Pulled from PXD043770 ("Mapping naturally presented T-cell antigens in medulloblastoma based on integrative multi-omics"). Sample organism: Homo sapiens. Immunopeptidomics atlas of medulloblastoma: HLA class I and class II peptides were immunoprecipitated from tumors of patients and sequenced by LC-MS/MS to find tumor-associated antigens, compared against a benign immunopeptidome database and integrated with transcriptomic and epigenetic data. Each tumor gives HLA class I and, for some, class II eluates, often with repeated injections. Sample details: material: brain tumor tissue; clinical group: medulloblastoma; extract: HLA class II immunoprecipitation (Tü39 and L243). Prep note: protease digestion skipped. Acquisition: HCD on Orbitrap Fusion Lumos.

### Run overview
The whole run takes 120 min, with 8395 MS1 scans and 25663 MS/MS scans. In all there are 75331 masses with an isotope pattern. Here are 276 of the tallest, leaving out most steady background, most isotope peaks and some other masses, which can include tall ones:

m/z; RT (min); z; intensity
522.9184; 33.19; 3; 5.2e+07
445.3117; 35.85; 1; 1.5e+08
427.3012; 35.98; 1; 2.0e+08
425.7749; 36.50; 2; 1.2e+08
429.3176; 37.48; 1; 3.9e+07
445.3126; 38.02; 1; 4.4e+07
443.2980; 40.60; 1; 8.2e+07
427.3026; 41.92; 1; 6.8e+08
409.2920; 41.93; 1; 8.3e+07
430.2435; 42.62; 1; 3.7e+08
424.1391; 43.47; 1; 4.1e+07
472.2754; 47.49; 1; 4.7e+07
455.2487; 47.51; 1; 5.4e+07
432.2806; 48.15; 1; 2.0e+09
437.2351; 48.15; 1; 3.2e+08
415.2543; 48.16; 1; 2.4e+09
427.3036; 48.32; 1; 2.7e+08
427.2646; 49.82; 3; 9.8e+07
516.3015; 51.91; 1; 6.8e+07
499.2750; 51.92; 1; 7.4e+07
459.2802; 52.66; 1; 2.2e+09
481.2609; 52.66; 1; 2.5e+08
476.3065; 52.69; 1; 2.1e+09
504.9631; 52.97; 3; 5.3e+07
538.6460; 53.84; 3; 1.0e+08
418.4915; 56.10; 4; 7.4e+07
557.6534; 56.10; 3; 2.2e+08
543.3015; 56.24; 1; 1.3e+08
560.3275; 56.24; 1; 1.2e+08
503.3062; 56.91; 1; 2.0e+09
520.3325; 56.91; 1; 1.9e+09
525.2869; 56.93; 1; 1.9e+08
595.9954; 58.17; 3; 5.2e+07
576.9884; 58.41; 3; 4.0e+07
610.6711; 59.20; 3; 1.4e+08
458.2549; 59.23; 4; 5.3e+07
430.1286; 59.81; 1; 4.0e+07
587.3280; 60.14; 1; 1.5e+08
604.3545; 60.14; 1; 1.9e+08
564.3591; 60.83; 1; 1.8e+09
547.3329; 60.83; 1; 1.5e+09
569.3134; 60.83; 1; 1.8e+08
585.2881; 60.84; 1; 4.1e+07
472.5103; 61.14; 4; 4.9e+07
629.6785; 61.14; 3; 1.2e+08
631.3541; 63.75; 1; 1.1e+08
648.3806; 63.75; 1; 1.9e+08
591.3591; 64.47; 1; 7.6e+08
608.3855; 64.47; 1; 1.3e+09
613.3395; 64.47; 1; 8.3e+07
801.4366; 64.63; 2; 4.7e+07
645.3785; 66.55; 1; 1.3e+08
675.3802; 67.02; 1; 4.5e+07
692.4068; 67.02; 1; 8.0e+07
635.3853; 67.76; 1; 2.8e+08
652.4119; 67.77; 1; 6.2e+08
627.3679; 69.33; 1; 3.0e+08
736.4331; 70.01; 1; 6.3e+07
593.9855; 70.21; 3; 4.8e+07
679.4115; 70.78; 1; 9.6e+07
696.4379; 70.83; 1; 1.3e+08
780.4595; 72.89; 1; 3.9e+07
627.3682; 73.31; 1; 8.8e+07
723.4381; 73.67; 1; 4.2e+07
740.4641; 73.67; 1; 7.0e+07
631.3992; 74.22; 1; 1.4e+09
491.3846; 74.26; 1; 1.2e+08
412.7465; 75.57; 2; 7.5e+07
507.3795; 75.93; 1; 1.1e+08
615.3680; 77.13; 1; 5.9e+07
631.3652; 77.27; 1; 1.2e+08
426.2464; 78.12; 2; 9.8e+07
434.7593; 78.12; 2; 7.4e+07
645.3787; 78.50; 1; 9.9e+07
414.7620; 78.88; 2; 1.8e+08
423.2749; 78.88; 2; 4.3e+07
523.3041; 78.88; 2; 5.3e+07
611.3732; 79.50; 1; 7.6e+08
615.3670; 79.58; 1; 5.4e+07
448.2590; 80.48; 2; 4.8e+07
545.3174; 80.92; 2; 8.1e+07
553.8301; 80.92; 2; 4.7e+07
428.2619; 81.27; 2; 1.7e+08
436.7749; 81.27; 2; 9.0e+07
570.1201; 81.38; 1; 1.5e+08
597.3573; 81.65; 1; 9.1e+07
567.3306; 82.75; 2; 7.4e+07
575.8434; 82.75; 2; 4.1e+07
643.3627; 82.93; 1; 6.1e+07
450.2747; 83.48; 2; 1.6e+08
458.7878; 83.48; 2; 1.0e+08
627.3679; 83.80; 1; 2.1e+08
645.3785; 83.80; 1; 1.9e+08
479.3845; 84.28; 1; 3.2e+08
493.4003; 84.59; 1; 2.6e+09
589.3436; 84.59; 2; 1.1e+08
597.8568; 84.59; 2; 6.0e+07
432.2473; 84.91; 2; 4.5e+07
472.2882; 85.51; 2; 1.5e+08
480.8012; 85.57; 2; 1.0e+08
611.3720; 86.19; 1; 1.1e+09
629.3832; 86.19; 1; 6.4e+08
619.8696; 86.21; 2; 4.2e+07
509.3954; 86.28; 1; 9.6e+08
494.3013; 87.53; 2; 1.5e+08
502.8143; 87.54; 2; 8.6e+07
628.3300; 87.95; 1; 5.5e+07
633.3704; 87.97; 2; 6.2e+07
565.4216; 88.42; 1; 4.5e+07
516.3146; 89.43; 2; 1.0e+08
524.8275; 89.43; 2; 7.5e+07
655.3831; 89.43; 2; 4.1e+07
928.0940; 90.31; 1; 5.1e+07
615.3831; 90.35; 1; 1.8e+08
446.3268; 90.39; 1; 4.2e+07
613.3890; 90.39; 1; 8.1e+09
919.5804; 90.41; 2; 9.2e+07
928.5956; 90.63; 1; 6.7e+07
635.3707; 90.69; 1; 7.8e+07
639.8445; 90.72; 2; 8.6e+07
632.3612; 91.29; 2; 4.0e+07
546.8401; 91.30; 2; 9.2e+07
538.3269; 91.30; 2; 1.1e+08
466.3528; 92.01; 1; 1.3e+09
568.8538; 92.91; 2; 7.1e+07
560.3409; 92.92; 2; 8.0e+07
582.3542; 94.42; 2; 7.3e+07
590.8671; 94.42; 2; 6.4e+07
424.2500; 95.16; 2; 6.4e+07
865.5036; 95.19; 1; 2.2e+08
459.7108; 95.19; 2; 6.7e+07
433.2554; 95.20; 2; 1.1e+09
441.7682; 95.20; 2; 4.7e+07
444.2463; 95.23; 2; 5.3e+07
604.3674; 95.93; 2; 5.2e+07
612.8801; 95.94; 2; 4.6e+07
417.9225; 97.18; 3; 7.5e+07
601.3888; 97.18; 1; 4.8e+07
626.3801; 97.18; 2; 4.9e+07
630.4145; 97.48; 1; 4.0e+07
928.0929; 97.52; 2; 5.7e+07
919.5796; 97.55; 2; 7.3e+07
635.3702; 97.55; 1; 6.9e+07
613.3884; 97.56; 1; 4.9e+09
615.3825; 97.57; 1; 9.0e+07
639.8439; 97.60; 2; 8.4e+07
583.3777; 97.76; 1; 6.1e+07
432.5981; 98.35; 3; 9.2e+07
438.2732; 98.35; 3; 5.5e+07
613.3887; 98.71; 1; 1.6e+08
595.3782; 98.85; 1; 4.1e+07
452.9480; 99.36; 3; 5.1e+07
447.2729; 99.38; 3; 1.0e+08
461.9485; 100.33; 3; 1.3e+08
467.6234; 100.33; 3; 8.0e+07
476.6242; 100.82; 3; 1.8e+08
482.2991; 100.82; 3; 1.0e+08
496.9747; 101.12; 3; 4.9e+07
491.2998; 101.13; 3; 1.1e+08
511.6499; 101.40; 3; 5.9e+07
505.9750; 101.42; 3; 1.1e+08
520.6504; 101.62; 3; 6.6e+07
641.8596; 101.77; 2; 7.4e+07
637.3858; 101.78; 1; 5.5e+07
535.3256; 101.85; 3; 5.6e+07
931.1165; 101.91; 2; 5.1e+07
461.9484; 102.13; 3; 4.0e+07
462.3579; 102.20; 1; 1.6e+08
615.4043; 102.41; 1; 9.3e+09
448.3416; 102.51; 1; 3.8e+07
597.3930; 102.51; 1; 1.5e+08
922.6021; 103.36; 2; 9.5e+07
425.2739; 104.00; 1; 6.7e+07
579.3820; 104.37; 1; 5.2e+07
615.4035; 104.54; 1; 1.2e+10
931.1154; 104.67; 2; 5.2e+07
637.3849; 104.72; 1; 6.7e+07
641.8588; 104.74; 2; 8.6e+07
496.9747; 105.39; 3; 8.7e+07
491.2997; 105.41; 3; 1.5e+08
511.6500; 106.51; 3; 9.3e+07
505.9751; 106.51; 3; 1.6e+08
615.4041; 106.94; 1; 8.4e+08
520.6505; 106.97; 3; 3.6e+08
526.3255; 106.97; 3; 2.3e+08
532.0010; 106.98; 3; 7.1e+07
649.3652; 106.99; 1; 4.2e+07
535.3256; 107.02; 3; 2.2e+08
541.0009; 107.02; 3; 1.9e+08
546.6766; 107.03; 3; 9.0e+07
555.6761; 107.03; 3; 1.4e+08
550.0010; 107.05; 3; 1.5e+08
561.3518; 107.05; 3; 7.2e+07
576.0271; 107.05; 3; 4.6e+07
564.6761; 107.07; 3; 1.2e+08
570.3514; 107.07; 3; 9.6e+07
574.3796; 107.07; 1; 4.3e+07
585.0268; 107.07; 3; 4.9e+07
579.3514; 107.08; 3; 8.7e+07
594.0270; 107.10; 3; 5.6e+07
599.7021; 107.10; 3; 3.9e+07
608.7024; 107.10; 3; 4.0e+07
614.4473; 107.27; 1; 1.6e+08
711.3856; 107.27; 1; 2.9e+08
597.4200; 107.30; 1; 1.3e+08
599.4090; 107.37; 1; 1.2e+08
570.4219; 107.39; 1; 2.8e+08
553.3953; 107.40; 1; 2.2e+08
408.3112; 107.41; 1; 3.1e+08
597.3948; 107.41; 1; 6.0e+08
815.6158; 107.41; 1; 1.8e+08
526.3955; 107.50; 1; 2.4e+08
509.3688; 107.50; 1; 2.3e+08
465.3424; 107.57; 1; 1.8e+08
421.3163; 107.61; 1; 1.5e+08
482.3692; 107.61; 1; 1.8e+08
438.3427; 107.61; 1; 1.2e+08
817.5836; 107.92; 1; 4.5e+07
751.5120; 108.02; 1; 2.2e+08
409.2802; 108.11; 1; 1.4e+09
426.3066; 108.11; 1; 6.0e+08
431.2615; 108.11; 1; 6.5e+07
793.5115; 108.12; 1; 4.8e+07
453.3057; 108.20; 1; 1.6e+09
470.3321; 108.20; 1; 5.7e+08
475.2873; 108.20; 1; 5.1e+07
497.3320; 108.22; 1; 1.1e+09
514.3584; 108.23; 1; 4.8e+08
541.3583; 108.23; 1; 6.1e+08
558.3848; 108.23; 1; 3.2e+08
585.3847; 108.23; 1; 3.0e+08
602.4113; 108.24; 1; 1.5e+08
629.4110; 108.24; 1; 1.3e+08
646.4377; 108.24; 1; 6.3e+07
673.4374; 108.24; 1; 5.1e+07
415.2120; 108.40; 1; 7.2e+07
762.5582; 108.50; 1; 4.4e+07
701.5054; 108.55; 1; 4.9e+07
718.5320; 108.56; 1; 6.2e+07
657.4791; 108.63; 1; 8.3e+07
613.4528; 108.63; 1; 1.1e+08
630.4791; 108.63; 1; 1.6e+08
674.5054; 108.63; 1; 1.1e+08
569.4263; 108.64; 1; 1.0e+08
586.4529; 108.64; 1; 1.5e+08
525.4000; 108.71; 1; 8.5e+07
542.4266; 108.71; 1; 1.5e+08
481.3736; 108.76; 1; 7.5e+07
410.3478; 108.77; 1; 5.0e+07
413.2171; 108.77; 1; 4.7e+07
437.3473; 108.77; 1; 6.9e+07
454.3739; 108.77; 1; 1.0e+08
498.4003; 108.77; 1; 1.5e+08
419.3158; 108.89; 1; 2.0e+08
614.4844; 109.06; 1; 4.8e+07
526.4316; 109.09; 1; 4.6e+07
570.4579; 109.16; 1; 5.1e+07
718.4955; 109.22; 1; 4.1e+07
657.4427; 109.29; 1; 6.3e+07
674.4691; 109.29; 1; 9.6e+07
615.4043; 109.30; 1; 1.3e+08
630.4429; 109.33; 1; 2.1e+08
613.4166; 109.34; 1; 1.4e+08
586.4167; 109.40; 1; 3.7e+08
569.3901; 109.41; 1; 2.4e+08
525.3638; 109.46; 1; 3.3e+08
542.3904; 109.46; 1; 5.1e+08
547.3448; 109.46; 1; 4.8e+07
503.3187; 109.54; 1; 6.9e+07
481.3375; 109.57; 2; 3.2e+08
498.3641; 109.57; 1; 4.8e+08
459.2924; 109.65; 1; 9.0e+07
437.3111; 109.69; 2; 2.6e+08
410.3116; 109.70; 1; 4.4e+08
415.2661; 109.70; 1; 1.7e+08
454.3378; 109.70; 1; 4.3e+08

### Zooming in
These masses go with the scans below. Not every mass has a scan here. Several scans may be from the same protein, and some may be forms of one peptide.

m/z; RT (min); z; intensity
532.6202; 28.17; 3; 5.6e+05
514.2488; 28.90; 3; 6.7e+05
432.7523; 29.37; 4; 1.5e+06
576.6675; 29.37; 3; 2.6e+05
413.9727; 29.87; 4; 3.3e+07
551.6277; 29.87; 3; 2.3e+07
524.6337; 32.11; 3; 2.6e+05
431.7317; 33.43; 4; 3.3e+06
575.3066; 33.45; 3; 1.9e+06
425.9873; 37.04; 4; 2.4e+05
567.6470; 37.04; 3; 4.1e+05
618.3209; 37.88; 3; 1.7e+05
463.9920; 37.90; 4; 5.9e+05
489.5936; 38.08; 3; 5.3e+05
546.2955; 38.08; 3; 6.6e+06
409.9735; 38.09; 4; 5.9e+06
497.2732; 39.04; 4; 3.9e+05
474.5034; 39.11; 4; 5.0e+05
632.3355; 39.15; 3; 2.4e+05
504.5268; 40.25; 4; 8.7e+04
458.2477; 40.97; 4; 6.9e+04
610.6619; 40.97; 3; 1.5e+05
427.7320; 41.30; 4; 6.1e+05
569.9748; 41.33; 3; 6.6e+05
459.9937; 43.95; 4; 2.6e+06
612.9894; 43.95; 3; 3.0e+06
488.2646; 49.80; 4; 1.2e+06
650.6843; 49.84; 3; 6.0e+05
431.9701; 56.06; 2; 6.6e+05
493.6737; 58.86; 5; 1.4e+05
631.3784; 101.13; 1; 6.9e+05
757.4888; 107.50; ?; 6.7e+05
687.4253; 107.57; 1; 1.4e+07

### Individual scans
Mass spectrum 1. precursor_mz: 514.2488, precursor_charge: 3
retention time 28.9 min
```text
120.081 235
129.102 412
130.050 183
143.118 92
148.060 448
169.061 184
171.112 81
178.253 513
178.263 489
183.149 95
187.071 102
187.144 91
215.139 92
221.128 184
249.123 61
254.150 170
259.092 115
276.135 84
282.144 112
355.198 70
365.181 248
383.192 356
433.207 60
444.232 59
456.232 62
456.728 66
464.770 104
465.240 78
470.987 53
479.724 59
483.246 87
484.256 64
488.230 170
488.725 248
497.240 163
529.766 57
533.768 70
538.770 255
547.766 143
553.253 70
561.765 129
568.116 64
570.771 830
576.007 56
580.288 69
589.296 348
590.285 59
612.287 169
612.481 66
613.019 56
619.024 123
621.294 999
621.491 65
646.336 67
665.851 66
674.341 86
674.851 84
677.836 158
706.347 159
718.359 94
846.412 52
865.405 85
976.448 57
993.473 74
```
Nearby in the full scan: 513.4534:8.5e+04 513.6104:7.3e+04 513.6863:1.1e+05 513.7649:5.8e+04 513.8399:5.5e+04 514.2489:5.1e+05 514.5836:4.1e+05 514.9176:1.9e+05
Peak annotations:
- 120.08: F immonium
- 130.05: y1-18
- 143.12: internal GL-28
- 148.06: y1
- 169.06: b2-18
- 171.11: internal GL
- 187.07: b2
- 187.14: internal LT-28
- 215.14: internal LT
- 221.13: internal TF-28
- 249.12: internal TF
- 259.09: y2-18
- 276.14: internal FQ
- 282.14: b3-18
- 383.19: b4-18
- 433.21: y7^2
- 465.24: y8-64^2
- 488.23: y8-18^2
- 488.73: y8-17^2
- 497.24: y8^2
- 538.77: y9-64^2
- 561.77: y9-18^2
- 570.77: y9^2
- 589.30: y10-64^2
- 612.29: y10-18^2
- 621.29: y10^2
- 677.84: y11^2
- 706.35: y12^2
- 865.41: y7
- 976.45: y8-17
- 993.47: y8
Candidate peptides:
1) EGLTFQM[+15.9949]KKNAEE (99%)

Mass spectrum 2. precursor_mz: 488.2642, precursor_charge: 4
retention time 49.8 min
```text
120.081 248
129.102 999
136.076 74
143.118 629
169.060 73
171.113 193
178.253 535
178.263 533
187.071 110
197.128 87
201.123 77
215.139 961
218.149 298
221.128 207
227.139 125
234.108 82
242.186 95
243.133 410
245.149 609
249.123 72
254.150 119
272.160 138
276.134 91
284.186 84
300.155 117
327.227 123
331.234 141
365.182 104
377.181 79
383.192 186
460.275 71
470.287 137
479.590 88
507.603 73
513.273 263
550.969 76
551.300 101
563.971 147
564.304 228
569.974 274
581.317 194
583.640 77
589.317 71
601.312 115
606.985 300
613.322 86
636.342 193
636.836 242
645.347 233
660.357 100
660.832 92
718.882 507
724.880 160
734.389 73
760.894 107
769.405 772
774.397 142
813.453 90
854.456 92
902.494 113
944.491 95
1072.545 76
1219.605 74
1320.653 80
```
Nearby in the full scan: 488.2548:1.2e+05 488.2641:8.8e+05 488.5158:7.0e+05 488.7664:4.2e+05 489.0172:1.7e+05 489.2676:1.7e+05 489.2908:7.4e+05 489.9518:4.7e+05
Peak annotations:
- 120.08: F immonium
- 143.12: internal GL-28
- 169.06: internal EG-18
- 171.11: internal GL
- 187.07: internal EG
- 201.12: y2-17
- 215.14: a2
- 218.15: y2
- 221.13: internal TF-28
- 242.19: internal LK
- 243.13: b2
- 249.12: internal TF
- 272.16: a3
- 276.13: internal FQ
- 300.16: b3
- 331.23: y3
- 377.18: internal TFQ
- 460.28: y4
- 479.59: y12^3
- 513.27: y13^3
- 550.97: y14^3
- 551.30: y14^3 isotope
- 569.97: y15^3
- 581.32: y10^2
- 589.32: y5
- 636.34: y11-18^2
- 636.84: b11-18^2
- 645.35: y11^2
- 660.36: y6
- 718.88: y12^2
- 760.89: y13-17^2
- 769.41: y13^2
- 774.40: y7
- 854.46: y15^2
- 902.49: y8
Candidate peptides:
1) LEGLTFQMKKNAEELKA (99%)

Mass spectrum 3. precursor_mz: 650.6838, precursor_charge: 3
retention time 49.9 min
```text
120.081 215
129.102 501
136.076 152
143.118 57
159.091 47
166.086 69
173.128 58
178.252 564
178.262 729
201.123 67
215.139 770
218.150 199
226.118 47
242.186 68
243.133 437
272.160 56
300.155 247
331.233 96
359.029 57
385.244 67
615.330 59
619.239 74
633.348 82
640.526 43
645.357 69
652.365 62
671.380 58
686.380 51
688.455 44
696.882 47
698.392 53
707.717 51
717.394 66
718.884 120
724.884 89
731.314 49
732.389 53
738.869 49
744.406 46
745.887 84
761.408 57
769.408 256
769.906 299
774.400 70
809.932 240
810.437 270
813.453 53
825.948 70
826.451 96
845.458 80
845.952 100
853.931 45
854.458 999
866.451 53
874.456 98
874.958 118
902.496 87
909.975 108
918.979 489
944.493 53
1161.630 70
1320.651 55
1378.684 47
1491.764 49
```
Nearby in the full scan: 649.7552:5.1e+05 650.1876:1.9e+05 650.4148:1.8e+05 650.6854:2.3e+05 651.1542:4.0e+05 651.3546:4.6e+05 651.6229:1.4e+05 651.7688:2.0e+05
The same neutral mass as scan 2, in a different charge state and at about the same time. Recurring here: that scan's b3, y2, y3, y7, y8, y12^2, y13^2 and y15^2.
Peak annotations:
- 120.08: F immonium
- 201.12: y2-17
- 215.14: a2
- 218.15: y2
- 242.19: internal LK
- 243.13: b2
- 272.16: a3
- 300.16: b3
- 331.23: y3
- 718.88: y12^2
- 745.89: b13^2
- 769.41: y13^2
- 769.91: y13^2 isotope
- 774.40: y7
- 825.95: y14^2
- 826.45: y14^2 isotope
- 845.46: y15-18^2
- 845.95: y15-17^2
- 854.46: y15^2
- 902.50: y8
- 909.98: y16-18^2
- 918.98: y16^2
- 1161.63: y10
Candidate peptides:
1) LEGLTFQMKKNAEELKA (99%)

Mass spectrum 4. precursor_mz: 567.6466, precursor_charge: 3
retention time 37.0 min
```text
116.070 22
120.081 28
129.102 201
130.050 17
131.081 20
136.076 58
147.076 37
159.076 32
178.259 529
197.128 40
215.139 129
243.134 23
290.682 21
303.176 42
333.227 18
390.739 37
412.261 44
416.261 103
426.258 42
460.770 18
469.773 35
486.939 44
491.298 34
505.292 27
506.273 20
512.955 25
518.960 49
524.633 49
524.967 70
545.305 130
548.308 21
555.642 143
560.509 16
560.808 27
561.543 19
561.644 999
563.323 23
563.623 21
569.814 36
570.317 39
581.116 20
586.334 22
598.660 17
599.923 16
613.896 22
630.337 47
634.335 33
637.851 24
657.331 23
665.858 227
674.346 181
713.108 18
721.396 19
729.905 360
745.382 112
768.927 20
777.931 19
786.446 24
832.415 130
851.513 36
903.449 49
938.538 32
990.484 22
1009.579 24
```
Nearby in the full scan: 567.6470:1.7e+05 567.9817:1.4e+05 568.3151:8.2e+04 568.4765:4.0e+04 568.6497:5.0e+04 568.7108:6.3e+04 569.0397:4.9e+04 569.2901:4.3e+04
Peak annotations:
- 130.05: y1-17
- 131.08: internal SA-28
- 147.08: y1
- 159.08: internal SA
- 215.14: a2
- 243.13: b2
- 290.68: b5-18^2
- 303.18: y2
- 390.74: b7-18^2
- 416.26: y3
- 426.26: b8-18^2
- 469.77: b9-18^2
- 486.94: y13^3
- 505.29: b10-18^2
- 524.63: y14^3
- 524.97: y14^3 isotope
- 545.31: y4
- 561.64: p-18^3
- 569.81: b11-18^2
- 570.32: b11-18^2 isotope
- 630.34: y11^2
- 634.34: b12-18^2
- 665.86: y12^2
- 674.35: y5
- 721.40: y13-17^2
- 729.91: y13^2
- 745.38: y6
- 768.93: b14-18^2
- 777.93: b14^2
- 786.45: y14^2
- 832.42: y7
- 851.51: b8-18
- 903.45: y8
- 938.54: b9-18
- 990.48: y9
- 1009.58: b10-18
Candidate peptides:
1) ELKARISASAEELRQ (99%)

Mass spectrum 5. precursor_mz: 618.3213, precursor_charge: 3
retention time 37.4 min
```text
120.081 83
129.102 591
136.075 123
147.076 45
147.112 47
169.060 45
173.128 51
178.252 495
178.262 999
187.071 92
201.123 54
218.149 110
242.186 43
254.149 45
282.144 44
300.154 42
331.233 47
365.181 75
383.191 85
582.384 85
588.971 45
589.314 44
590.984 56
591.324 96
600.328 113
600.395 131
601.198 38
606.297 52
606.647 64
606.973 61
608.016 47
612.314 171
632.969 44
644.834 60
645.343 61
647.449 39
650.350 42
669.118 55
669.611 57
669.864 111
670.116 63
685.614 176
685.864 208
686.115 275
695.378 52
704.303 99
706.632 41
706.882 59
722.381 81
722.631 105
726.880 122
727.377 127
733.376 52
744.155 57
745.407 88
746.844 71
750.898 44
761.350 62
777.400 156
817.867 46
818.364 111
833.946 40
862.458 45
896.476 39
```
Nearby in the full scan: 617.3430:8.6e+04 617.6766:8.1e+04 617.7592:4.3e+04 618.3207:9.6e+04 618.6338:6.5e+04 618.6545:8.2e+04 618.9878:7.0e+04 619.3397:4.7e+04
Relative to scan 1, this peptide measures about 312.22 Da heavier. The peaks in common include scan 1's b2. Shifted by that mass, divided by the ion's charge: that scan's y9^2 to 726.88 (y12^2 here), y10^2 to 777.40 (y13^2 here), y11^2 to 833.95 (y14^2 here), y12^2 to 862.46 (y15^2 here).
Peak annotations:
- 120.08: F immonium
- 169.06: b2-18
- 187.07: b2
- 201.12: y2-17
- 218.15: y2
- 282.14: b3-18
- 300.15: b3
- 331.23: y3
- 383.19: b4-18
- 589.31: y5
- 612.31: p-18^3
- 644.83: y11-17^2
- 726.88: y12^2
- 727.38: y12^2 isotope
- 745.41: y13-64^2
- 777.40: y13^2
- 833.95: y14^2
- 862.46: y15^2
Candidate peptides:
1) EGLTFQM[+15.9949]KKNAEELKA (90%)

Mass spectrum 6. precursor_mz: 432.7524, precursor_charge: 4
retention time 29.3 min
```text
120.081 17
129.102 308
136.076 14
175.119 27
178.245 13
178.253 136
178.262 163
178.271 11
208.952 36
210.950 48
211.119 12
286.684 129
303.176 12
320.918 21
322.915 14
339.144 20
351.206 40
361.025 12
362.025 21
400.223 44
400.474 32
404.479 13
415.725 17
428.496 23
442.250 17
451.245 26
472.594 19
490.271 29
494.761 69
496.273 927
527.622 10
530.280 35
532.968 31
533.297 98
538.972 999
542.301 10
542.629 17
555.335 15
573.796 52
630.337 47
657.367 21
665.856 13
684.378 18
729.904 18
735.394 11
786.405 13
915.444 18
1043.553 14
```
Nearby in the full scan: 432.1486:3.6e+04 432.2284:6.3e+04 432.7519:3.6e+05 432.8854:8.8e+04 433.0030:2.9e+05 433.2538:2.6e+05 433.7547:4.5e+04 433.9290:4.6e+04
Peak annotations:
- 175.12: y1
- 286.68: y4^2
- 303.18: y2
- 351.21: y5^2
- 404.48: y14^4
- 415.73: y6^2
- 428.50: p-17^4
- 442.25: y3-17
- 451.25: y7^2
- 472.59: y12^3
- 494.76: y8^2
- 496.27: y13^3
- 530.28: y9^2
- 538.97: y14^3
- 555.34: y4-17
- 573.80: y10^2
- 630.34: y11^2
- 684.38: y5-17
- 735.39: y13-17^2
Candidate peptides:
1) LKARISASAEELRQR (90%)

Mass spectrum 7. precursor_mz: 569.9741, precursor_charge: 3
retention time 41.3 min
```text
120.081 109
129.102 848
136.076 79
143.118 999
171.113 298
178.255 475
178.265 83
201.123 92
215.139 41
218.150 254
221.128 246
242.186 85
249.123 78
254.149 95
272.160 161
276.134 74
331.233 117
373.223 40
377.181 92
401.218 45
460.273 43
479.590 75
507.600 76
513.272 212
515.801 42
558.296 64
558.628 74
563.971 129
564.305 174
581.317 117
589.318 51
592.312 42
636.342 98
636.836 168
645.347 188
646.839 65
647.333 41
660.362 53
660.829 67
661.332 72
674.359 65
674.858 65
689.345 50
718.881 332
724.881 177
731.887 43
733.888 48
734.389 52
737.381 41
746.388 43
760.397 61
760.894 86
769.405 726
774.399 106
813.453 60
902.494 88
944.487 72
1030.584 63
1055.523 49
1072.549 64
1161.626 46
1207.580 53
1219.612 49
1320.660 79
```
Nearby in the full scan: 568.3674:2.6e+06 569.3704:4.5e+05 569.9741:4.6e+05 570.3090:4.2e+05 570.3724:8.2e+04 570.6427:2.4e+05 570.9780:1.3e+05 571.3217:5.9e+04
Against scan 2, this peptide measures about 242.13 Da lighter. The peaks in common include scan 2's y7, y8, y10^2, y11^2, y12^2, y12^3, y13^2 and y13^3.
Peak annotations:
- 120.08: F immonium
- 143.12: a2
- 171.11: b2
- 201.12: y2-17
- 215.14: internal LT
- 218.15: y2
- 221.13: internal TF-28
- 242.19: internal LK
- 249.12: internal TF
- 254.15: b3-18
- 272.16: b3
- 276.13: internal FQ
- 331.23: y3
- 377.18: internal TFQ
- 401.22: b4-18
- 460.27: y4
- 479.59: y12^3
- 513.27: y13^3
- 515.80: y9^2
- 563.97: p-18^3
- 564.31: p-18^3 isotope
- 581.32: y10^2
- 589.32: y5
- 636.34: y11-18^2
- 636.84: y11-17^2
- 645.35: y11^2
- 660.36: y6
- 689.35: b12^2
- 718.88: y12^2
- 760.40: y13-18^2
- 760.89: y13-17^2
- 769.41: y13^2
- 774.40: y7
- 902.49: y8
- 1030.58: y9
- 1161.63: y10
Candidate peptides:
1) GLTFQMKKNAEELKA (99%)

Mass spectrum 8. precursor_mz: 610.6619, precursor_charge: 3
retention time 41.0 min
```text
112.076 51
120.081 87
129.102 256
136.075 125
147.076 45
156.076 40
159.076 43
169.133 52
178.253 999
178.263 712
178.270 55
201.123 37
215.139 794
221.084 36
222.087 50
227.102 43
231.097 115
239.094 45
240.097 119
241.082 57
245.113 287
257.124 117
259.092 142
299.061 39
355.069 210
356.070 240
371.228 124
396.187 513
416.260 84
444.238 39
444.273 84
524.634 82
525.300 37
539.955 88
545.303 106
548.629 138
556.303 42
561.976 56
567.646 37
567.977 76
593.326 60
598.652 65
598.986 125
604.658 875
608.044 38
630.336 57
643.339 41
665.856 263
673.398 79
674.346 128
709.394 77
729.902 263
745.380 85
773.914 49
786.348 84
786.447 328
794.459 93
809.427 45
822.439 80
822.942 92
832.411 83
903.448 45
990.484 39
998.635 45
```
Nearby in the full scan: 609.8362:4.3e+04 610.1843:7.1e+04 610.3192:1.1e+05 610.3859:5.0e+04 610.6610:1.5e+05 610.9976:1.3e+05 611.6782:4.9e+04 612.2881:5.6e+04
Against scan 4, this peptide measures about 129.05 Da heavier. Shared peaks include that scan's y7, y8, y9, y11^2, y12^2, y13^2, y14^2 and y14^3.
Peak annotations:
- 147.08: y1
- 231.10: a2
- 241.08: b2-18
- 259.09: b2
- 371.23: internal ELK
- 416.26: y3
- 524.63: y14^3
- 545.30: y4
- 567.65: y15^3
- 604.66: p-18^3
- 630.34: y11^2
- 643.34: b12^2
- 665.86: y12^2
- 674.35: y5
- 709.39: b6-18
- 729.90: y13^2
- 745.38: y6
- 786.45: y14^2
- 832.41: y7
- 903.45: y8
- 990.48: y9
Candidate peptides:
1) EELKARISASAEELRQ (99%)

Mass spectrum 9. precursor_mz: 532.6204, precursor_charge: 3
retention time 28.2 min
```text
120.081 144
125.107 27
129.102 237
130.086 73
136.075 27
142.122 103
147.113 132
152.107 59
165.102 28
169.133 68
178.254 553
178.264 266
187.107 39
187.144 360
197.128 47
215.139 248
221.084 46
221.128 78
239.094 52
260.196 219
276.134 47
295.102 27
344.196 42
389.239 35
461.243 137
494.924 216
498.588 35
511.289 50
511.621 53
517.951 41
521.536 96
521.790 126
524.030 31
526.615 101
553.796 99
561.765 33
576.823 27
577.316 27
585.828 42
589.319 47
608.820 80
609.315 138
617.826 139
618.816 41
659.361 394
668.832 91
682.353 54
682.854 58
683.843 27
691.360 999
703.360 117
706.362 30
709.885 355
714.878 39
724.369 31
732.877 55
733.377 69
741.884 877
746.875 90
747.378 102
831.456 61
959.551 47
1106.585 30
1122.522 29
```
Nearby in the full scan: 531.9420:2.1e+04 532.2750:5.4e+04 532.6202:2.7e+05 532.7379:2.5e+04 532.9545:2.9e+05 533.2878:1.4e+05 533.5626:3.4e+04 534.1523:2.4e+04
Peak annotations:
- 120.08: F immonium
- 129.10: y1-18
- 130.09: y1-17
- 147.11: y1
- 187.14: a2
- 197.13: b2-18
- 215.14: b2
- 260.20: y2
- 276.13: internal FQ
- 344.20: b3-18
- 389.24: y3
- 461.24: y11^3
- 494.92: y12^3
- 511.29: p-64^3
- 511.62: p-64^3 isotope
- 526.62: p-18^3
- 553.80: y9^2
- 585.83: y10-64^2
- 589.32: y5
- 608.82: y10-18^2
- 609.32: y10-17^2
- 617.83: y10^2
- 659.36: y11-64^2
- 668.83: b11^2
- 682.35: y11-18^2
- 682.85: y11-17^2
- 691.36: y11^2
- 703.36: y6
- 709.89: y12-64^2
- 732.88: y12-18^2
- 733.38: y12-17^2
- 741.88: y12^2
- 747.38: b6-18
- 831.46: y7
- 959.55: y8
- 1106.59: y9
Candidate peptides:
1) LTFQM[+15.9949]KKNAEELK (99%)

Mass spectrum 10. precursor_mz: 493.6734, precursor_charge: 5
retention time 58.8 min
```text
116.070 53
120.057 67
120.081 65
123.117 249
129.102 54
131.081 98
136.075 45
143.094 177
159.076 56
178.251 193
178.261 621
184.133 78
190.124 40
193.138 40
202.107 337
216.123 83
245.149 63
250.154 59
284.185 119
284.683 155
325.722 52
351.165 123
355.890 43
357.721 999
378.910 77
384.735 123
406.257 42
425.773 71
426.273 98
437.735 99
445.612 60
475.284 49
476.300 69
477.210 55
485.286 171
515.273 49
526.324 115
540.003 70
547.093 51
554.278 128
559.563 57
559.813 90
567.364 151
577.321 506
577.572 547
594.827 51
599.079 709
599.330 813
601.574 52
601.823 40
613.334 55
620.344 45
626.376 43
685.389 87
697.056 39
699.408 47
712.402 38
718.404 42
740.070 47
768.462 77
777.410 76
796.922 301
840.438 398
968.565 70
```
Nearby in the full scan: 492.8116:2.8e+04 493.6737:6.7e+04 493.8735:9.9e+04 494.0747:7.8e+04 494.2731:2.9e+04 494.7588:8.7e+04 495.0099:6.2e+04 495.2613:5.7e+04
Peak annotations:
- 131.08: a2
- 159.08: b2
- 357.72: y6^2
- 515.27: y9^2
- 613.33: b11^2
- 620.34: y11^2
- 712.40: y13^2
- 718.40: b13^2
Candidate peptides:
1) ASAEELRQRLAPLAEDVRGNLR (60%)

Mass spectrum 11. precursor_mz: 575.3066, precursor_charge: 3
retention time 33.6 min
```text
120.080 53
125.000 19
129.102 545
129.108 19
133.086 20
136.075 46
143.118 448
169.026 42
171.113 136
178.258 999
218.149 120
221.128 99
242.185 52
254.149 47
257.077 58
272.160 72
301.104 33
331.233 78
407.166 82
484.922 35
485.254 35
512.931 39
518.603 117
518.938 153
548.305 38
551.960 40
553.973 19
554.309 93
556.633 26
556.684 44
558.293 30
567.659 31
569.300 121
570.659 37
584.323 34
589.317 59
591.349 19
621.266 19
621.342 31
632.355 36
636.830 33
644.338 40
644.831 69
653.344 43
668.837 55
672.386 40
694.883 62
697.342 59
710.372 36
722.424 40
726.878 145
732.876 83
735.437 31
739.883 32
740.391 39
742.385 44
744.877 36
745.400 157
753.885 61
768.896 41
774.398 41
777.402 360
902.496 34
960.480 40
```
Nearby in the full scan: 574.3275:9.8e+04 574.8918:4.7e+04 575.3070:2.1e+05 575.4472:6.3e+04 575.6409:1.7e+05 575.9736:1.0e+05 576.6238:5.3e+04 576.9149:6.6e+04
Against scan 7, this peptide measures about 16.00 Da heavier. Recurring here: scan 7's b2, b3, y2, y3, y5, y7 and y8. Moved by the same mass, divided by the ion's charge: that scan's b12^2 to 697.34, y11^2 to 653.34, y12^2 to 726.88, y12^3 to 484.92, y13^2 to 777.40.
Peak annotations:
- 120.08: F immonium
- 143.12: a2
- 171.11: b2
- 218.15: y2
- 254.15: b3-18
- 272.16: b3
- 331.23: y3
- 484.92: y12^3
- 485.25: y12^3 isotope
- 518.60: y13^3
- 518.94: y13^3 isotope
- 553.97: p-64^3
- 569.30: p-18^3
- 589.32: y5
- 621.34: y11-64^2
- 644.34: y11-18^2
- 644.83: y11-17^2
- 653.34: y11^2
- 694.88: y12-64^2
- 697.34: b12^2
- 726.88: y12^2
- 744.88: b13-18^2
- 745.40: y13-64^2
- 753.89: b13^2
- 768.90: y13-17^2
- 774.40: y7
- 777.40: y13^2
- 902.50: y8
Candidate peptides:
1) GLTFQM[+15.9949]KKNAEELKA (99%)

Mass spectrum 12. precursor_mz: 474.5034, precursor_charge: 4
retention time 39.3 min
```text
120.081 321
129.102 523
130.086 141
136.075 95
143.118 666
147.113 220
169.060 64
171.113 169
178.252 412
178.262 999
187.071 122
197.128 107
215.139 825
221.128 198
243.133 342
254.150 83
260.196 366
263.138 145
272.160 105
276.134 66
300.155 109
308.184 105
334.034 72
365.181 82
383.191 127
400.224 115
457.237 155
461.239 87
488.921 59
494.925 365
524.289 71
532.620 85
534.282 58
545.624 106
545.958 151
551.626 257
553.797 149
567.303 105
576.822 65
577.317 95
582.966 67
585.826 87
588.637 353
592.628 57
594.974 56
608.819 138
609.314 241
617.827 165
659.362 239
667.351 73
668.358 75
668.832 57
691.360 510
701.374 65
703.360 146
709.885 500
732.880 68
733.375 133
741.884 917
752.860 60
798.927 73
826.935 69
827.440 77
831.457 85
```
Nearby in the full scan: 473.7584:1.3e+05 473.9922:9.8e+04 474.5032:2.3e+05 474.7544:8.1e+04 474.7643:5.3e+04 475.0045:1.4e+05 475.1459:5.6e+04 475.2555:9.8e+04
Compared with scan 9, the neutral mass is about 299.15 Da heavier. Shared peaks include scan 9's y6, y7, y9^2, y10^2, y11^2, y11^3, y12^2 and y12^3.
Peak annotations:
- 120.08: F immonium
- 129.10: y1-18
- 130.09: y1-17
- 143.12: internal GL-28
- 147.11: y1
- 169.06: internal EG-18
- 171.11: internal GL
- 187.07: internal EG
- 215.14: a2
- 243.13: b2
- 260.20: y2
- 272.16: a3
- 276.13: internal FQ
- 300.16: b3
- 461.24: y11^3
- 494.93: y12^3
- 532.62: y13^3
- 551.63: y14^3
- 553.80: y9^2
- 585.83: y10-64^2
- 608.82: y10-18^2
- 609.31: y10-17^2
- 617.83: y10^2
- 659.36: y11-64^2
- 691.36: y11^2
- 703.36: y6
- 709.89: y12-64^2
- 732.88: y12-18^2
- 733.38: y12-17^2
- 741.88: y12^2
- 826.94: y14^2
- 827.44: y14^2 isotope
- 831.46: y7
Candidate peptides:
1) LEGLTFQM[+15.9949]KKNAEELK (99%)

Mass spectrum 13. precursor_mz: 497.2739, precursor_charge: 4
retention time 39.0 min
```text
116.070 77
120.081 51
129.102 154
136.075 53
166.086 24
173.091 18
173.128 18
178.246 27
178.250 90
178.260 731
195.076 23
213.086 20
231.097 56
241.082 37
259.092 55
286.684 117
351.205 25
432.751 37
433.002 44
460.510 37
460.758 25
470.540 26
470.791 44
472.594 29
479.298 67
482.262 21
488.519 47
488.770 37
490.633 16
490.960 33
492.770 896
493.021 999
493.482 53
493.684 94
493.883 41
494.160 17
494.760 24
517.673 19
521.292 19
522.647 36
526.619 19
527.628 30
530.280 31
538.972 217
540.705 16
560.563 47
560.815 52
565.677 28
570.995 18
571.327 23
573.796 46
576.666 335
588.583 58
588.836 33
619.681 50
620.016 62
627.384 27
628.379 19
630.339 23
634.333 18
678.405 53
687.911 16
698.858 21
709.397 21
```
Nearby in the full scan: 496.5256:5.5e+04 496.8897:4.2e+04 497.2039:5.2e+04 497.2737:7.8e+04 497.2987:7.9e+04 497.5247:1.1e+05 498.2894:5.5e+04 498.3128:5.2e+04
Relative to scan 8, the neutral mass is about 156.10 Da heavier. The peaks in common include that scan's b2. Shifted by that mass, divided by the ion's charge: that scan's y14^3 to 576.67 (y15^3 here), y15^3 to 619.68 (y16^3 here).
Peak annotations:
- 231.10: a2
- 241.08: b2-18
- 259.09: b2
- 286.68: y4^2
- 351.21: y5^2
- 432.75: y15^4
- 433.00: y15^4 isotope
- 472.59: y12^3
- 482.26: b4-18
- 492.77: p-18^4
- 493.02: p-17^4
- 494.76: y8^2
- 530.28: y9^2
- 538.97: y14^3
- 573.80: y10^2
- 576.67: y15^3
- 619.68: y16^3
- 620.02: y16^3 isotope
- 630.34: y11^2
- 634.33: b12-18^2
- 698.86: b13-18^2
- 709.40: b6-18
Candidate peptides:
1) EELKARISASAEELRQR (99%)

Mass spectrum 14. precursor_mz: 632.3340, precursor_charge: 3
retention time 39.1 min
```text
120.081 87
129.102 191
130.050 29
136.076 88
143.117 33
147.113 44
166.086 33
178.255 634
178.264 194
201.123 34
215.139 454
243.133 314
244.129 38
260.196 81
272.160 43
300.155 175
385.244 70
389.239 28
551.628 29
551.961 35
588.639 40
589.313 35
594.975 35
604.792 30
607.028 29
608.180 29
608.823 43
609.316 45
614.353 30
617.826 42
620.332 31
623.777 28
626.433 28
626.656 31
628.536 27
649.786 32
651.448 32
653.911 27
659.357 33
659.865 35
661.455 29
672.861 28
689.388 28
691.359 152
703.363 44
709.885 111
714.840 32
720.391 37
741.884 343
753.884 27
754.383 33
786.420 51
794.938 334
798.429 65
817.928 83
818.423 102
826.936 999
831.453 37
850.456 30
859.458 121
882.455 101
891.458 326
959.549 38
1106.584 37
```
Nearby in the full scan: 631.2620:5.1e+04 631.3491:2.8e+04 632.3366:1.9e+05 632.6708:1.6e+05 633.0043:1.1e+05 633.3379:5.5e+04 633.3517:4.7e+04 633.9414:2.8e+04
The same neutral mass as scan 12, in a different charge state and at about the same time. Shared peaks include that scan's y2, y6, y7, y10^2, y11^2, y12^2, y14^2 and y14^3.
Peak annotations:
- 120.08: F immonium
- 129.10: y1-18
- 147.11: y1
- 215.14: a2
- 243.13: b2
- 260.20: y2
- 272.16: a3
- 300.16: b3
- 389.24: y3
- 551.63: y14^3
- 551.96: y14^3 isotope
- 589.31: y5
- 608.82: y10-18^2
- 609.32: y10-17^2
- 617.83: y10^2
- 626.66: p-17^3
- 659.36: y11-64^2
- 691.36: y11^2
- 703.36: y6
- 709.89: y12-64^2
- 741.88: y12^2
- 753.88: b13^2
- 754.38: b13^2 isotope
- 794.94: y14-64^2
- 798.43: y13^2
- 817.93: y14-18^2
- 818.42: y14-17^2
- 826.94: y14^2
- 831.45: y7
- 859.46: y15-64^2
- 882.46: y15-18^2
- 891.46: y15^2
- 959.55: y8
- 1106.58: y9
Candidate peptides:
1) LEGLTFQM[+15.9949]KKNAEELK (99%)

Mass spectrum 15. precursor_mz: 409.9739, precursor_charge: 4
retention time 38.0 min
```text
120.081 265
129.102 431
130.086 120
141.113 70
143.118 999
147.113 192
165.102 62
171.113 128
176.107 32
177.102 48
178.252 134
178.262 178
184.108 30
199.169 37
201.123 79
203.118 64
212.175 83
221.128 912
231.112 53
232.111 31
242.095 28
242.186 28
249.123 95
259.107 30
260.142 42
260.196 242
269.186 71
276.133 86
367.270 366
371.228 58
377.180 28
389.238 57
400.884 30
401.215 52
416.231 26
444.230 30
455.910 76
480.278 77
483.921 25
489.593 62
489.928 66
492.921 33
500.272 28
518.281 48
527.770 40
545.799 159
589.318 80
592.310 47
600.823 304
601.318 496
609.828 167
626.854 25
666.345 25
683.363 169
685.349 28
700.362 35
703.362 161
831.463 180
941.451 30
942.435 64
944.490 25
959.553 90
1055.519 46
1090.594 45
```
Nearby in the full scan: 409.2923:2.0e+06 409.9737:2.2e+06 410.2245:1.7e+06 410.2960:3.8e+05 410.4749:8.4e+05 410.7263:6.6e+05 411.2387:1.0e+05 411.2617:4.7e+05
Against scan 7, this peptide measures about 71.03 Da lighter. Recurring here: that scan's b2. Shifted by that mass: scan 7's y2 to 147.11 (y1 here), y3 to 260.20 (y2 here), y4 to 389.24 (y3 here), y5 to 518.28 (y4 here), y6 to 589.32 (y5 here).
Peak annotations:
- 120.08: F immonium
- 129.10: y1-18
- 130.09: y1-17
- 143.12: a2
- 147.11: y1
- 171.11: b2
- 221.13: internal TF-28
- 231.11: internal TF-18
- 242.19: y2-18
- 249.12: internal TF
- 260.14: internal MK
- 260.20: y2
- 276.13: internal FQ
- 371.23: y3-18
- 377.18: internal TFQ
- 389.24: y3
- 401.22: b4-18
- 416.23: y7^2
- 455.91: y11^3
- 480.28: y8^2
- 489.59: y12^3
- 489.93: y12^3 isotope
- 500.27: y4-18
- 518.28: y4
- 545.80: y9^2
- 589.32: y5
- 600.82: y10-18^2
- 601.32: y10-17^2
- 609.83: y10^2
- 683.36: y11^2
- 685.35: y6-18
- 703.36: y6
- 831.46: y7
- 959.55: y8
- 1090.59: y9
Candidate peptides:
1) GLTFQMKKNAEELK (99%)

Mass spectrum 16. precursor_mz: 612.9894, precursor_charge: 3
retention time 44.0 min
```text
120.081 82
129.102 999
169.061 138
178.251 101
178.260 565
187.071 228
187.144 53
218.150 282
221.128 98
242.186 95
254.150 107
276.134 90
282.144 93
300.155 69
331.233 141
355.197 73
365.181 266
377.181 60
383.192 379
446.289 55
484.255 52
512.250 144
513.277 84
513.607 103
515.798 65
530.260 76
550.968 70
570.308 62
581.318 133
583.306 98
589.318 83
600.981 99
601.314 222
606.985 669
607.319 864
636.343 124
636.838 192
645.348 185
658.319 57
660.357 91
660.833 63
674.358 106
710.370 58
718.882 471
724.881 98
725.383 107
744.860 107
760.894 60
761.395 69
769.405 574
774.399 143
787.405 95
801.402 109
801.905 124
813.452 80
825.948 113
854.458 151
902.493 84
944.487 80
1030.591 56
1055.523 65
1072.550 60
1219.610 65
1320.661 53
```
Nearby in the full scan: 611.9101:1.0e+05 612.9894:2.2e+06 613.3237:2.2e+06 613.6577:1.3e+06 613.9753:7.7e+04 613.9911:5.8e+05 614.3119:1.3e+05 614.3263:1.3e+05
Against scan 5, the neutral mass is about 16.00 Da lighter. Shared peaks include that scan's b2, b3, y2, y3 and y5. Moved by the same mass, divided by the ion's charge: that scan's y12^2 to 718.88, y13^2 to 769.41, y14^2 to 825.95, y15^2 to 854.46.
Peak annotations:
- 120.08: F immonium
- 169.06: b2-18
- 187.07: b2
- 218.15: y2
- 242.19: internal LK
- 276.13: internal FQ
- 282.14: b3-18
- 300.16: b3
- 331.23: y3
- 377.18: internal TFQ
- 383.19: b4-18
- 515.80: y9^2
- 530.26: b5-18
- 550.97: y14^3
- 581.32: y10^2
- 589.32: y5
- 606.99: p-18^3
- 607.32: p-17^3
- 636.34: y11-18^2
- 636.84: y11-17^2
- 645.35: y11^2
- 658.32: b6-18
- 660.36: y6
- 710.37: y12-17^2
- 718.88: y12^2
- 744.86: b13-18^2
- 760.89: y13-17^2
- 761.40: y13-17^2 isotope
- 769.41: y13^2
- 774.40: y7
- 801.40: b14-18^2
- 801.91: b14-18^2 isotope
- 825.95: y14^2
- 854.46: y15^2
- 902.49: y8
- 1030.59: y9
Candidate peptides:
1) EGLTFQMKKNAEELKA (99%)

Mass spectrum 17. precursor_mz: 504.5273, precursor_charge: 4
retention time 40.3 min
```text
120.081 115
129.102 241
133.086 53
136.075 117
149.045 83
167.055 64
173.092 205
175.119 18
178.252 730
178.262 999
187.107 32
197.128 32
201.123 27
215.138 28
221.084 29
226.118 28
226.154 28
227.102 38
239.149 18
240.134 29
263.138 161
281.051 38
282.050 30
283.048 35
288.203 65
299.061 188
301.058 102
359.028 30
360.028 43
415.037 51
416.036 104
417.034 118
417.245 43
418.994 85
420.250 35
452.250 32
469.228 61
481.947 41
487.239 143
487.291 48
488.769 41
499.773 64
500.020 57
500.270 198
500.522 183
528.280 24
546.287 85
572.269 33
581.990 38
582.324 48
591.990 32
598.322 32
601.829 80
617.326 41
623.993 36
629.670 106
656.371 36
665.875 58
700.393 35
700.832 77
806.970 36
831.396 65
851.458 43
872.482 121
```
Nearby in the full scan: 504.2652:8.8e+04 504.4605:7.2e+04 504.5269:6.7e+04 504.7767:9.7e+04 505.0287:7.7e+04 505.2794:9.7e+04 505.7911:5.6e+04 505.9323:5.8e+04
Peak annotations:
- 175.12: y1
- 226.12: b2-17
- 288.20: y2
- 417.25: y3
- 481.95: y13^3
- 500.02: p-18^4
- 500.27: p-17^4
- 500.52: p-17^4 isotope
- 528.28: y4-18
- 546.29: y4
- 572.27: b5
- 601.83: y11^2
- 617.33: y5
- 629.67: y17^3
- 656.37: b12^2
- 665.88: y12^2
- 851.46: y15^2
Candidate peptides:
1) KNAEELKARISASAEELR (99%)

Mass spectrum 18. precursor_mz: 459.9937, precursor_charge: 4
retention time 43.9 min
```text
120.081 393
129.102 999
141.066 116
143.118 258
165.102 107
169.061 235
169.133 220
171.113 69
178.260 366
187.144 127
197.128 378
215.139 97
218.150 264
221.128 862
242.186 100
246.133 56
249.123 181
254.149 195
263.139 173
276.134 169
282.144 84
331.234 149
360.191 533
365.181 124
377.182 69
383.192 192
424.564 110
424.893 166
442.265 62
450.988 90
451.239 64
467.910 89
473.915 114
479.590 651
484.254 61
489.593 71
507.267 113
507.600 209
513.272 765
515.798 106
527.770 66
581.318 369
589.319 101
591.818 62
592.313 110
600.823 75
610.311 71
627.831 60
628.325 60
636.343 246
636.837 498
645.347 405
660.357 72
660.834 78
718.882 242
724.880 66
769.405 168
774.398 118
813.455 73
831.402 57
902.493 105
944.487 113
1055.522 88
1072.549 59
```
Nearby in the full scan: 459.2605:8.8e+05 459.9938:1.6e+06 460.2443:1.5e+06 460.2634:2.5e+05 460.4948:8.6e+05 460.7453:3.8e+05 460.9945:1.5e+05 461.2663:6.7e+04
Same neutral mass as scan 16, at another charge and at about the same time. Recurring here: that scan's y6, y7, y8, y9^2, y10^2, y11^2, y12^2 and y13^2.
Peak annotations:
- 120.08: F immonium
- 143.12: internal GL-28
- 169.06: b2-18
- 171.11: internal GL
- 187.14: internal LT-28
- 197.13: internal LT-18
- 215.14: internal LT
- 218.15: y2
- 221.13: internal TF-28
- 242.19: internal LK
- 249.12: internal TF
- 276.13: internal FQ
- 282.14: b3-18
- 331.23: y3
- 377.18: internal TFQ
- 383.19: b4-18
- 442.27: y4-18
- 479.59: y12^3
- 513.27: y13^3
- 515.80: y9^2
- 581.32: y10^2
- 589.32: y5
- 636.34: y11-18^2
- 636.84: y11-17^2
- 645.35: y11^2
- 660.36: y6
- 718.88: y12^2
- 769.41: y13^2
- 774.40: y7
- 902.49: y8
Candidate peptides:
1) EGLTFQMKKNAEELKA (99%)

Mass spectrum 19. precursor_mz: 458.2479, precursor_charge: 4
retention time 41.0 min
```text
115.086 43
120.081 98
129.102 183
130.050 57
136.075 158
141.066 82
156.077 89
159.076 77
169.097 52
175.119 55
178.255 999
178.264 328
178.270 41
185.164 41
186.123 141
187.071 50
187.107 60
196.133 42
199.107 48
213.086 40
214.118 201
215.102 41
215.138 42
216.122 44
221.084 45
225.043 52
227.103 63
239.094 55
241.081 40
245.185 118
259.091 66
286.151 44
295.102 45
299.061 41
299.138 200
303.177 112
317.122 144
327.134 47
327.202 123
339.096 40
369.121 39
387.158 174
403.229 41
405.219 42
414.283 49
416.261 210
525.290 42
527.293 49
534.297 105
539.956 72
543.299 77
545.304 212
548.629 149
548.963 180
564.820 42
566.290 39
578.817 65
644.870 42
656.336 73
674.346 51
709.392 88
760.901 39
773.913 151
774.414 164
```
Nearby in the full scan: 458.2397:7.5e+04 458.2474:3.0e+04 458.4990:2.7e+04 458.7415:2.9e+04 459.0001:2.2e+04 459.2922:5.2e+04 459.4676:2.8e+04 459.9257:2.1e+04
Same neutral mass as scan 8, in a different charge state and at about the same time. Recurring here: scan 8's b2, y3, y4 and y5.
Peak annotations:
- 130.05: y1-17
- 241.08: b2-18
- 259.09: b2
- 286.15: y2-17
- 303.18: y2
- 416.26: y3
- 527.29: y4-18
- 534.30: b10-18^2
- 543.30: b10^2
- 545.30: y4
- 578.82: b11^2
- 656.34: y5-18
- 674.35: y5
- 709.39: b6-18
Candidate peptides:
1) EELKARISASAEELRQ (90%)

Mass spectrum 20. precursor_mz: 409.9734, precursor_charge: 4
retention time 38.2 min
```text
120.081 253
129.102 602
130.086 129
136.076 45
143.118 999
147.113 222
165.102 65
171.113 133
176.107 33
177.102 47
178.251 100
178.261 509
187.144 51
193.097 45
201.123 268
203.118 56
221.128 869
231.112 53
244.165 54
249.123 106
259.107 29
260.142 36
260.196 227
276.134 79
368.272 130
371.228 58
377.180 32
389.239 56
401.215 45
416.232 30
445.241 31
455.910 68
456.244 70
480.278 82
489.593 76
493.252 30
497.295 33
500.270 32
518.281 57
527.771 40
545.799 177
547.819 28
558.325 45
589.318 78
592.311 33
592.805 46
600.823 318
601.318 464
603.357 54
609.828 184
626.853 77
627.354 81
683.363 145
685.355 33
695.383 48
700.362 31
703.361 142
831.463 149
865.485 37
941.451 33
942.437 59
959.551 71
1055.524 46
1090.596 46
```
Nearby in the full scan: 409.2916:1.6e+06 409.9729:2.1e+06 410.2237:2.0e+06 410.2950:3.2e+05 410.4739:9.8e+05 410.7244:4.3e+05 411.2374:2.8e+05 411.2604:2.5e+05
The same precursor as scan 15 and at about the same time. Recurring here: scan 15's y8, y8^2, y9, y9^2, y10^2, y11^2, y11^3 and y12^3.
Peak annotations:
- 120.08: F immonium
- 129.10: y1-18
- 130.09: y1-17
- 143.12: a2
- 147.11: y1
- 171.11: b2
- 221.13: internal TF-28
- 231.11: internal TF-18
- 244.17: a3
- 249.12: internal TF
- 260.14: internal MK
- 260.20: y2
- 276.13: internal FQ
- 371.23: y3-18
- 377.18: internal TFQ
- 389.24: y3
- 401.22: b4-18
- 416.23: y7^2
- 455.91: y11^3
- 456.24: y11^3 isotope
- 480.28: y8^2
- 489.59: y12^3
- 500.27: y4-18
- 518.28: y4
- 545.80: y9^2
- 589.32: y5
- 600.82: y10-18^2
- 601.32: y10-17^2
- 609.83: y10^2
- 683.36: y11^2
- 685.36: y6-18
- 703.36: y6
- 831.46: y7
- 959.55: y8
- 1090.60: y9
Candidate peptides:
1) GLTFQMKKNAEELK (99%)

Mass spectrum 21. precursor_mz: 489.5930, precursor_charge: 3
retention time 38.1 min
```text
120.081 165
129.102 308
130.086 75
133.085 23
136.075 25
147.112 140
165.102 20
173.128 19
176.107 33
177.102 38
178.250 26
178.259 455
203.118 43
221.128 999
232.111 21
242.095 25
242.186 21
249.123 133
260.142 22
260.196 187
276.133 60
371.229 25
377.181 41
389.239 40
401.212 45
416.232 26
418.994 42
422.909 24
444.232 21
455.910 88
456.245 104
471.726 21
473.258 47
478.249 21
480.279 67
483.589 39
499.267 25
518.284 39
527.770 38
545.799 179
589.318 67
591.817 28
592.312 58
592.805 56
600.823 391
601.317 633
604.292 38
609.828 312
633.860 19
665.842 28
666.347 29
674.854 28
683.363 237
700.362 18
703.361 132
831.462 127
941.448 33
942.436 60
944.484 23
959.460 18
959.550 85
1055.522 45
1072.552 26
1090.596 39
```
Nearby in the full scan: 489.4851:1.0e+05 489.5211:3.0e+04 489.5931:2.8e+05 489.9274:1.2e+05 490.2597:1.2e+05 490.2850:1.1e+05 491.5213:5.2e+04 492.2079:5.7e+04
Against scan 20, this peptide measures about 170.11 Da lighter. Shared peaks include that scan's y7^2, y8, y8^2, y9, y9^2, y10^2, y11^2 and y11^3.
Peak annotations:
- 120.08: F immonium
- 129.10: y1-18
- 130.09: y1-17
- 147.11: y1
- 221.13: a2
- 242.19: y2-18
- 249.12: b2
- 260.14: internal MK
- 260.20: y2
- 276.13: internal FQ
- 371.23: y3-18
- 377.18: b3
- 389.24: y3
- 416.23: y7^2
- 455.91: y11^3
- 456.25: y11^3 isotope
- 480.28: y8^2
- 483.59: p-18^3
- 518.28: y4
- 545.80: y9^2
- 589.32: y5
- 600.82: y10-18^2
- 601.32: y10-17^2
- 604.29: b10^2
- 609.83: y10^2
- 674.85: y11-17^2
- 683.36: y11^2
- 703.36: y6
- 831.46: y7
- 959.55: y8
- 1090.60: y9
Candidate peptides:
1) TFQMKKNAEELK (99%)

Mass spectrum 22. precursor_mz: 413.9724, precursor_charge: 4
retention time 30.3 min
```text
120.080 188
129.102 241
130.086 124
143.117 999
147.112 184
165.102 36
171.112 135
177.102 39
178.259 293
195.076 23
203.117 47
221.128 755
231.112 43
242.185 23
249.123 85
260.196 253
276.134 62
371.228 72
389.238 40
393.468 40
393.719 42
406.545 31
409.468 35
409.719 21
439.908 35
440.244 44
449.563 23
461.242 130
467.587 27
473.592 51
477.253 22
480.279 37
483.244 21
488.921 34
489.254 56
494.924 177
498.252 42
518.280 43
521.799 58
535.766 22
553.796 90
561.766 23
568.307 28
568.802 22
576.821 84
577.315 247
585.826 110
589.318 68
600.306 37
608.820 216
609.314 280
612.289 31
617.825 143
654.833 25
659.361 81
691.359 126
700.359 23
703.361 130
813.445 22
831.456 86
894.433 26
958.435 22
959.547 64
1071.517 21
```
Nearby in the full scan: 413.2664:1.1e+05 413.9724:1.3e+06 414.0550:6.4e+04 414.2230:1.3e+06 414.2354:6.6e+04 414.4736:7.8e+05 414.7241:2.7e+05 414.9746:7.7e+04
Relative to scan 15, this peptide measures about 15.99 Da heavier. Shared peaks include that scan's y2, y3, y4, y5, y6, y7, y8 and y8^2. Moved by the same mass, divided by the ion's charge: scan 15's y9^2 to 553.80, y10^2 to 617.83, y11^2 to 691.36, y11^3 to 461.24, y12^3 to 494.92.
Peak annotations:
- 120.08: F immonium
- 129.10: y1-18
- 130.09: y1-17
- 143.12: a2
- 147.11: y1
- 171.11: b2
- 221.13: internal TF-28
- 231.11: internal TF-18
- 242.19: y2-18
- 249.12: internal TF
- 260.20: y2
- 276.13: internal FQ
- 371.23: y3-18
- 389.24: y3
- 409.47: p-18^4
- 409.72: p-17^4
- 461.24: y11^3
- 480.28: y8^2
- 494.92: y12^3
- 518.28: y4
- 521.80: y9-64^2
- 553.80: y9^2
- 585.83: y10-64^2
- 589.32: y5
- 608.82: y10-18^2
- 609.31: y10-17^2
- 617.83: y10^2
- 659.36: y11-64^2
- 691.36: y11^2
- 703.36: y6
- 813.45: y7-18
- 831.46: y7
- 959.55: y8
Candidate peptides:
1) GLTFQM[+15.9949]KKNAEELK (99%)

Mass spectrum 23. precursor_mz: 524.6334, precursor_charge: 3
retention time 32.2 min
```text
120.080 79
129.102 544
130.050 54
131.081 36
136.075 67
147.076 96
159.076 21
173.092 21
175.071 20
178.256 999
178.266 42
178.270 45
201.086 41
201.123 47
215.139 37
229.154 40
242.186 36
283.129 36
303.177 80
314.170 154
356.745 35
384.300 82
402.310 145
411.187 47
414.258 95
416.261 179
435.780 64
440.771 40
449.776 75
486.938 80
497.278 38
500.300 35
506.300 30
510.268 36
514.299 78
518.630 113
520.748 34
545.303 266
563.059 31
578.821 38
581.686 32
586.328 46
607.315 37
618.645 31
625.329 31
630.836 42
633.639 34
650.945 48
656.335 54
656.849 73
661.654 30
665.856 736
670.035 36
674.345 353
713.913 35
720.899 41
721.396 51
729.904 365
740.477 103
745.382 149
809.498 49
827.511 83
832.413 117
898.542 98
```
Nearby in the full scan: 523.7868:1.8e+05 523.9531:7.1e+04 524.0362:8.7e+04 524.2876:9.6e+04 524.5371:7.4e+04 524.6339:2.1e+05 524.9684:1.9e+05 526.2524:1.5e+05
Compared with scan 4, this peptide measures about 129.04 Da lighter. The peaks in common include scan 4's y3, y4, y5, y6, y7, y12^2, y13^2 and y13^3.
Peak annotations:
- 130.05: y1-17
- 131.08: internal SA-28
- 147.08: y1
- 159.08: internal SA
- 173.09: internal AE-28
- 201.09: internal AE
- 201.12: internal IS
- 242.19: b2
- 303.18: y2
- 414.26: b8^2
- 416.26: y3
- 440.77: b9-18^2
- 449.78: b9^2
- 486.94: y13^3
- 514.30: b10^2
- 518.63: p-18^3
- 545.30: y4
- 578.82: b11^2
- 656.34: y5-18
- 656.85: y12-18^2
- 665.86: y12^2
- 674.35: y5
- 720.90: y13-18^2
- 721.40: y13-17^2
- 729.90: y13^2
- 740.48: b7
- 745.38: y6
- 809.50: b8-18
- 827.51: b8
- 832.41: y7
- 898.54: b9
Candidate peptides:
1) LKARISASAEELRQ (99%)

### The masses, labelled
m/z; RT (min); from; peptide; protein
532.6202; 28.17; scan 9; LTFQM[+15.9949]KKNAEELK; APOA4
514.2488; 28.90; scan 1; EGLTFQM[+15.9949]KKNAEE; APOA4
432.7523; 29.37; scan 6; LKARISASAEELRQR; -
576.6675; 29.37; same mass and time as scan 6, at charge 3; LKARISASAEELRQR; -
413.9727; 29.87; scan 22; GLTFQM[+15.9949]KKNAEELK; APOA4
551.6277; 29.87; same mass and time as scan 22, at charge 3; GLTFQM[+15.9949]KKNAEELK; APOA4
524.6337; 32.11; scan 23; LKARISASAEELRQ; APOA4
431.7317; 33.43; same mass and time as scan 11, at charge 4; GLTFQM[+15.9949]KKNAEELKA; APOA4
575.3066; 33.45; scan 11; GLTFQM[+15.9949]KKNAEELKA; APOA4
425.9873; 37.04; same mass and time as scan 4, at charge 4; ELKARISASAEELRQ; APOA4
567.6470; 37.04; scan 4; ELKARISASAEELRQ; APOA4
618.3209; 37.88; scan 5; EGLTFQM[+15.9949]KKNAEELKA; APOA4
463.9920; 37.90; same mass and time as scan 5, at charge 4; EGLTFQM[+15.9949]KKNAEELKA; APOA4
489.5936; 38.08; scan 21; TFQMKKNAEELK; APOA4
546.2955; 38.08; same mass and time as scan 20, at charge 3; GLTFQMKKNAEELK; APOA4
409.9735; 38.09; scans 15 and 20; GLTFQMKKNAEELK; APOA4
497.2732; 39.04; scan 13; EELKARISASAEELRQR; APOA4
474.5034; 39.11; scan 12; LEGLTFQM[+15.9949]KKNAEELK; APOA4
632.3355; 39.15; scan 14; LEGLTFQM[+15.9949]KKNAEELK; APOA4
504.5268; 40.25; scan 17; KNAEELKARISASAEELR; APOA4
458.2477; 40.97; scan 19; EELKARISASAEELRQ; APOA4
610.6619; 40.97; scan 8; EELKARISASAEELRQ; APOA4
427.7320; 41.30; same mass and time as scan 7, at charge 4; GLTFQMKKNAEELKA; APOA4
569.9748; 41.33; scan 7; GLTFQMKKNAEELKA; APOA4
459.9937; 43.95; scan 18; EGLTFQMKKNAEELKA; APOA4
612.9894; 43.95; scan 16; EGLTFQMKKNAEELKA; APOA4
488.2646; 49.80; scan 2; LEGLTFQMKKNAEELKA; APOA4
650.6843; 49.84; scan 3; LEGLTFQMKKNAEELKA; APOA4
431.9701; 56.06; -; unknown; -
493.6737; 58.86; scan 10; ASAEELRQRLAPLAEDVRGNLR (uncertain); APOA4, if the peptide is right
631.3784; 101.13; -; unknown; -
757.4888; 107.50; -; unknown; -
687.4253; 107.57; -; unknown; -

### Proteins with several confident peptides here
- Scans 1, 2, 3, 4, 5, 7, 8, 9, 11, 12, 13, 14, 15, 16, 17, 18, 19, 20, 21, 22 and 23: 13 peptides of Apolipoprotein A-IV (APOA4, P06727). These scans cover residues 238-266 of its 396 residues. Scan 10 may belong here too.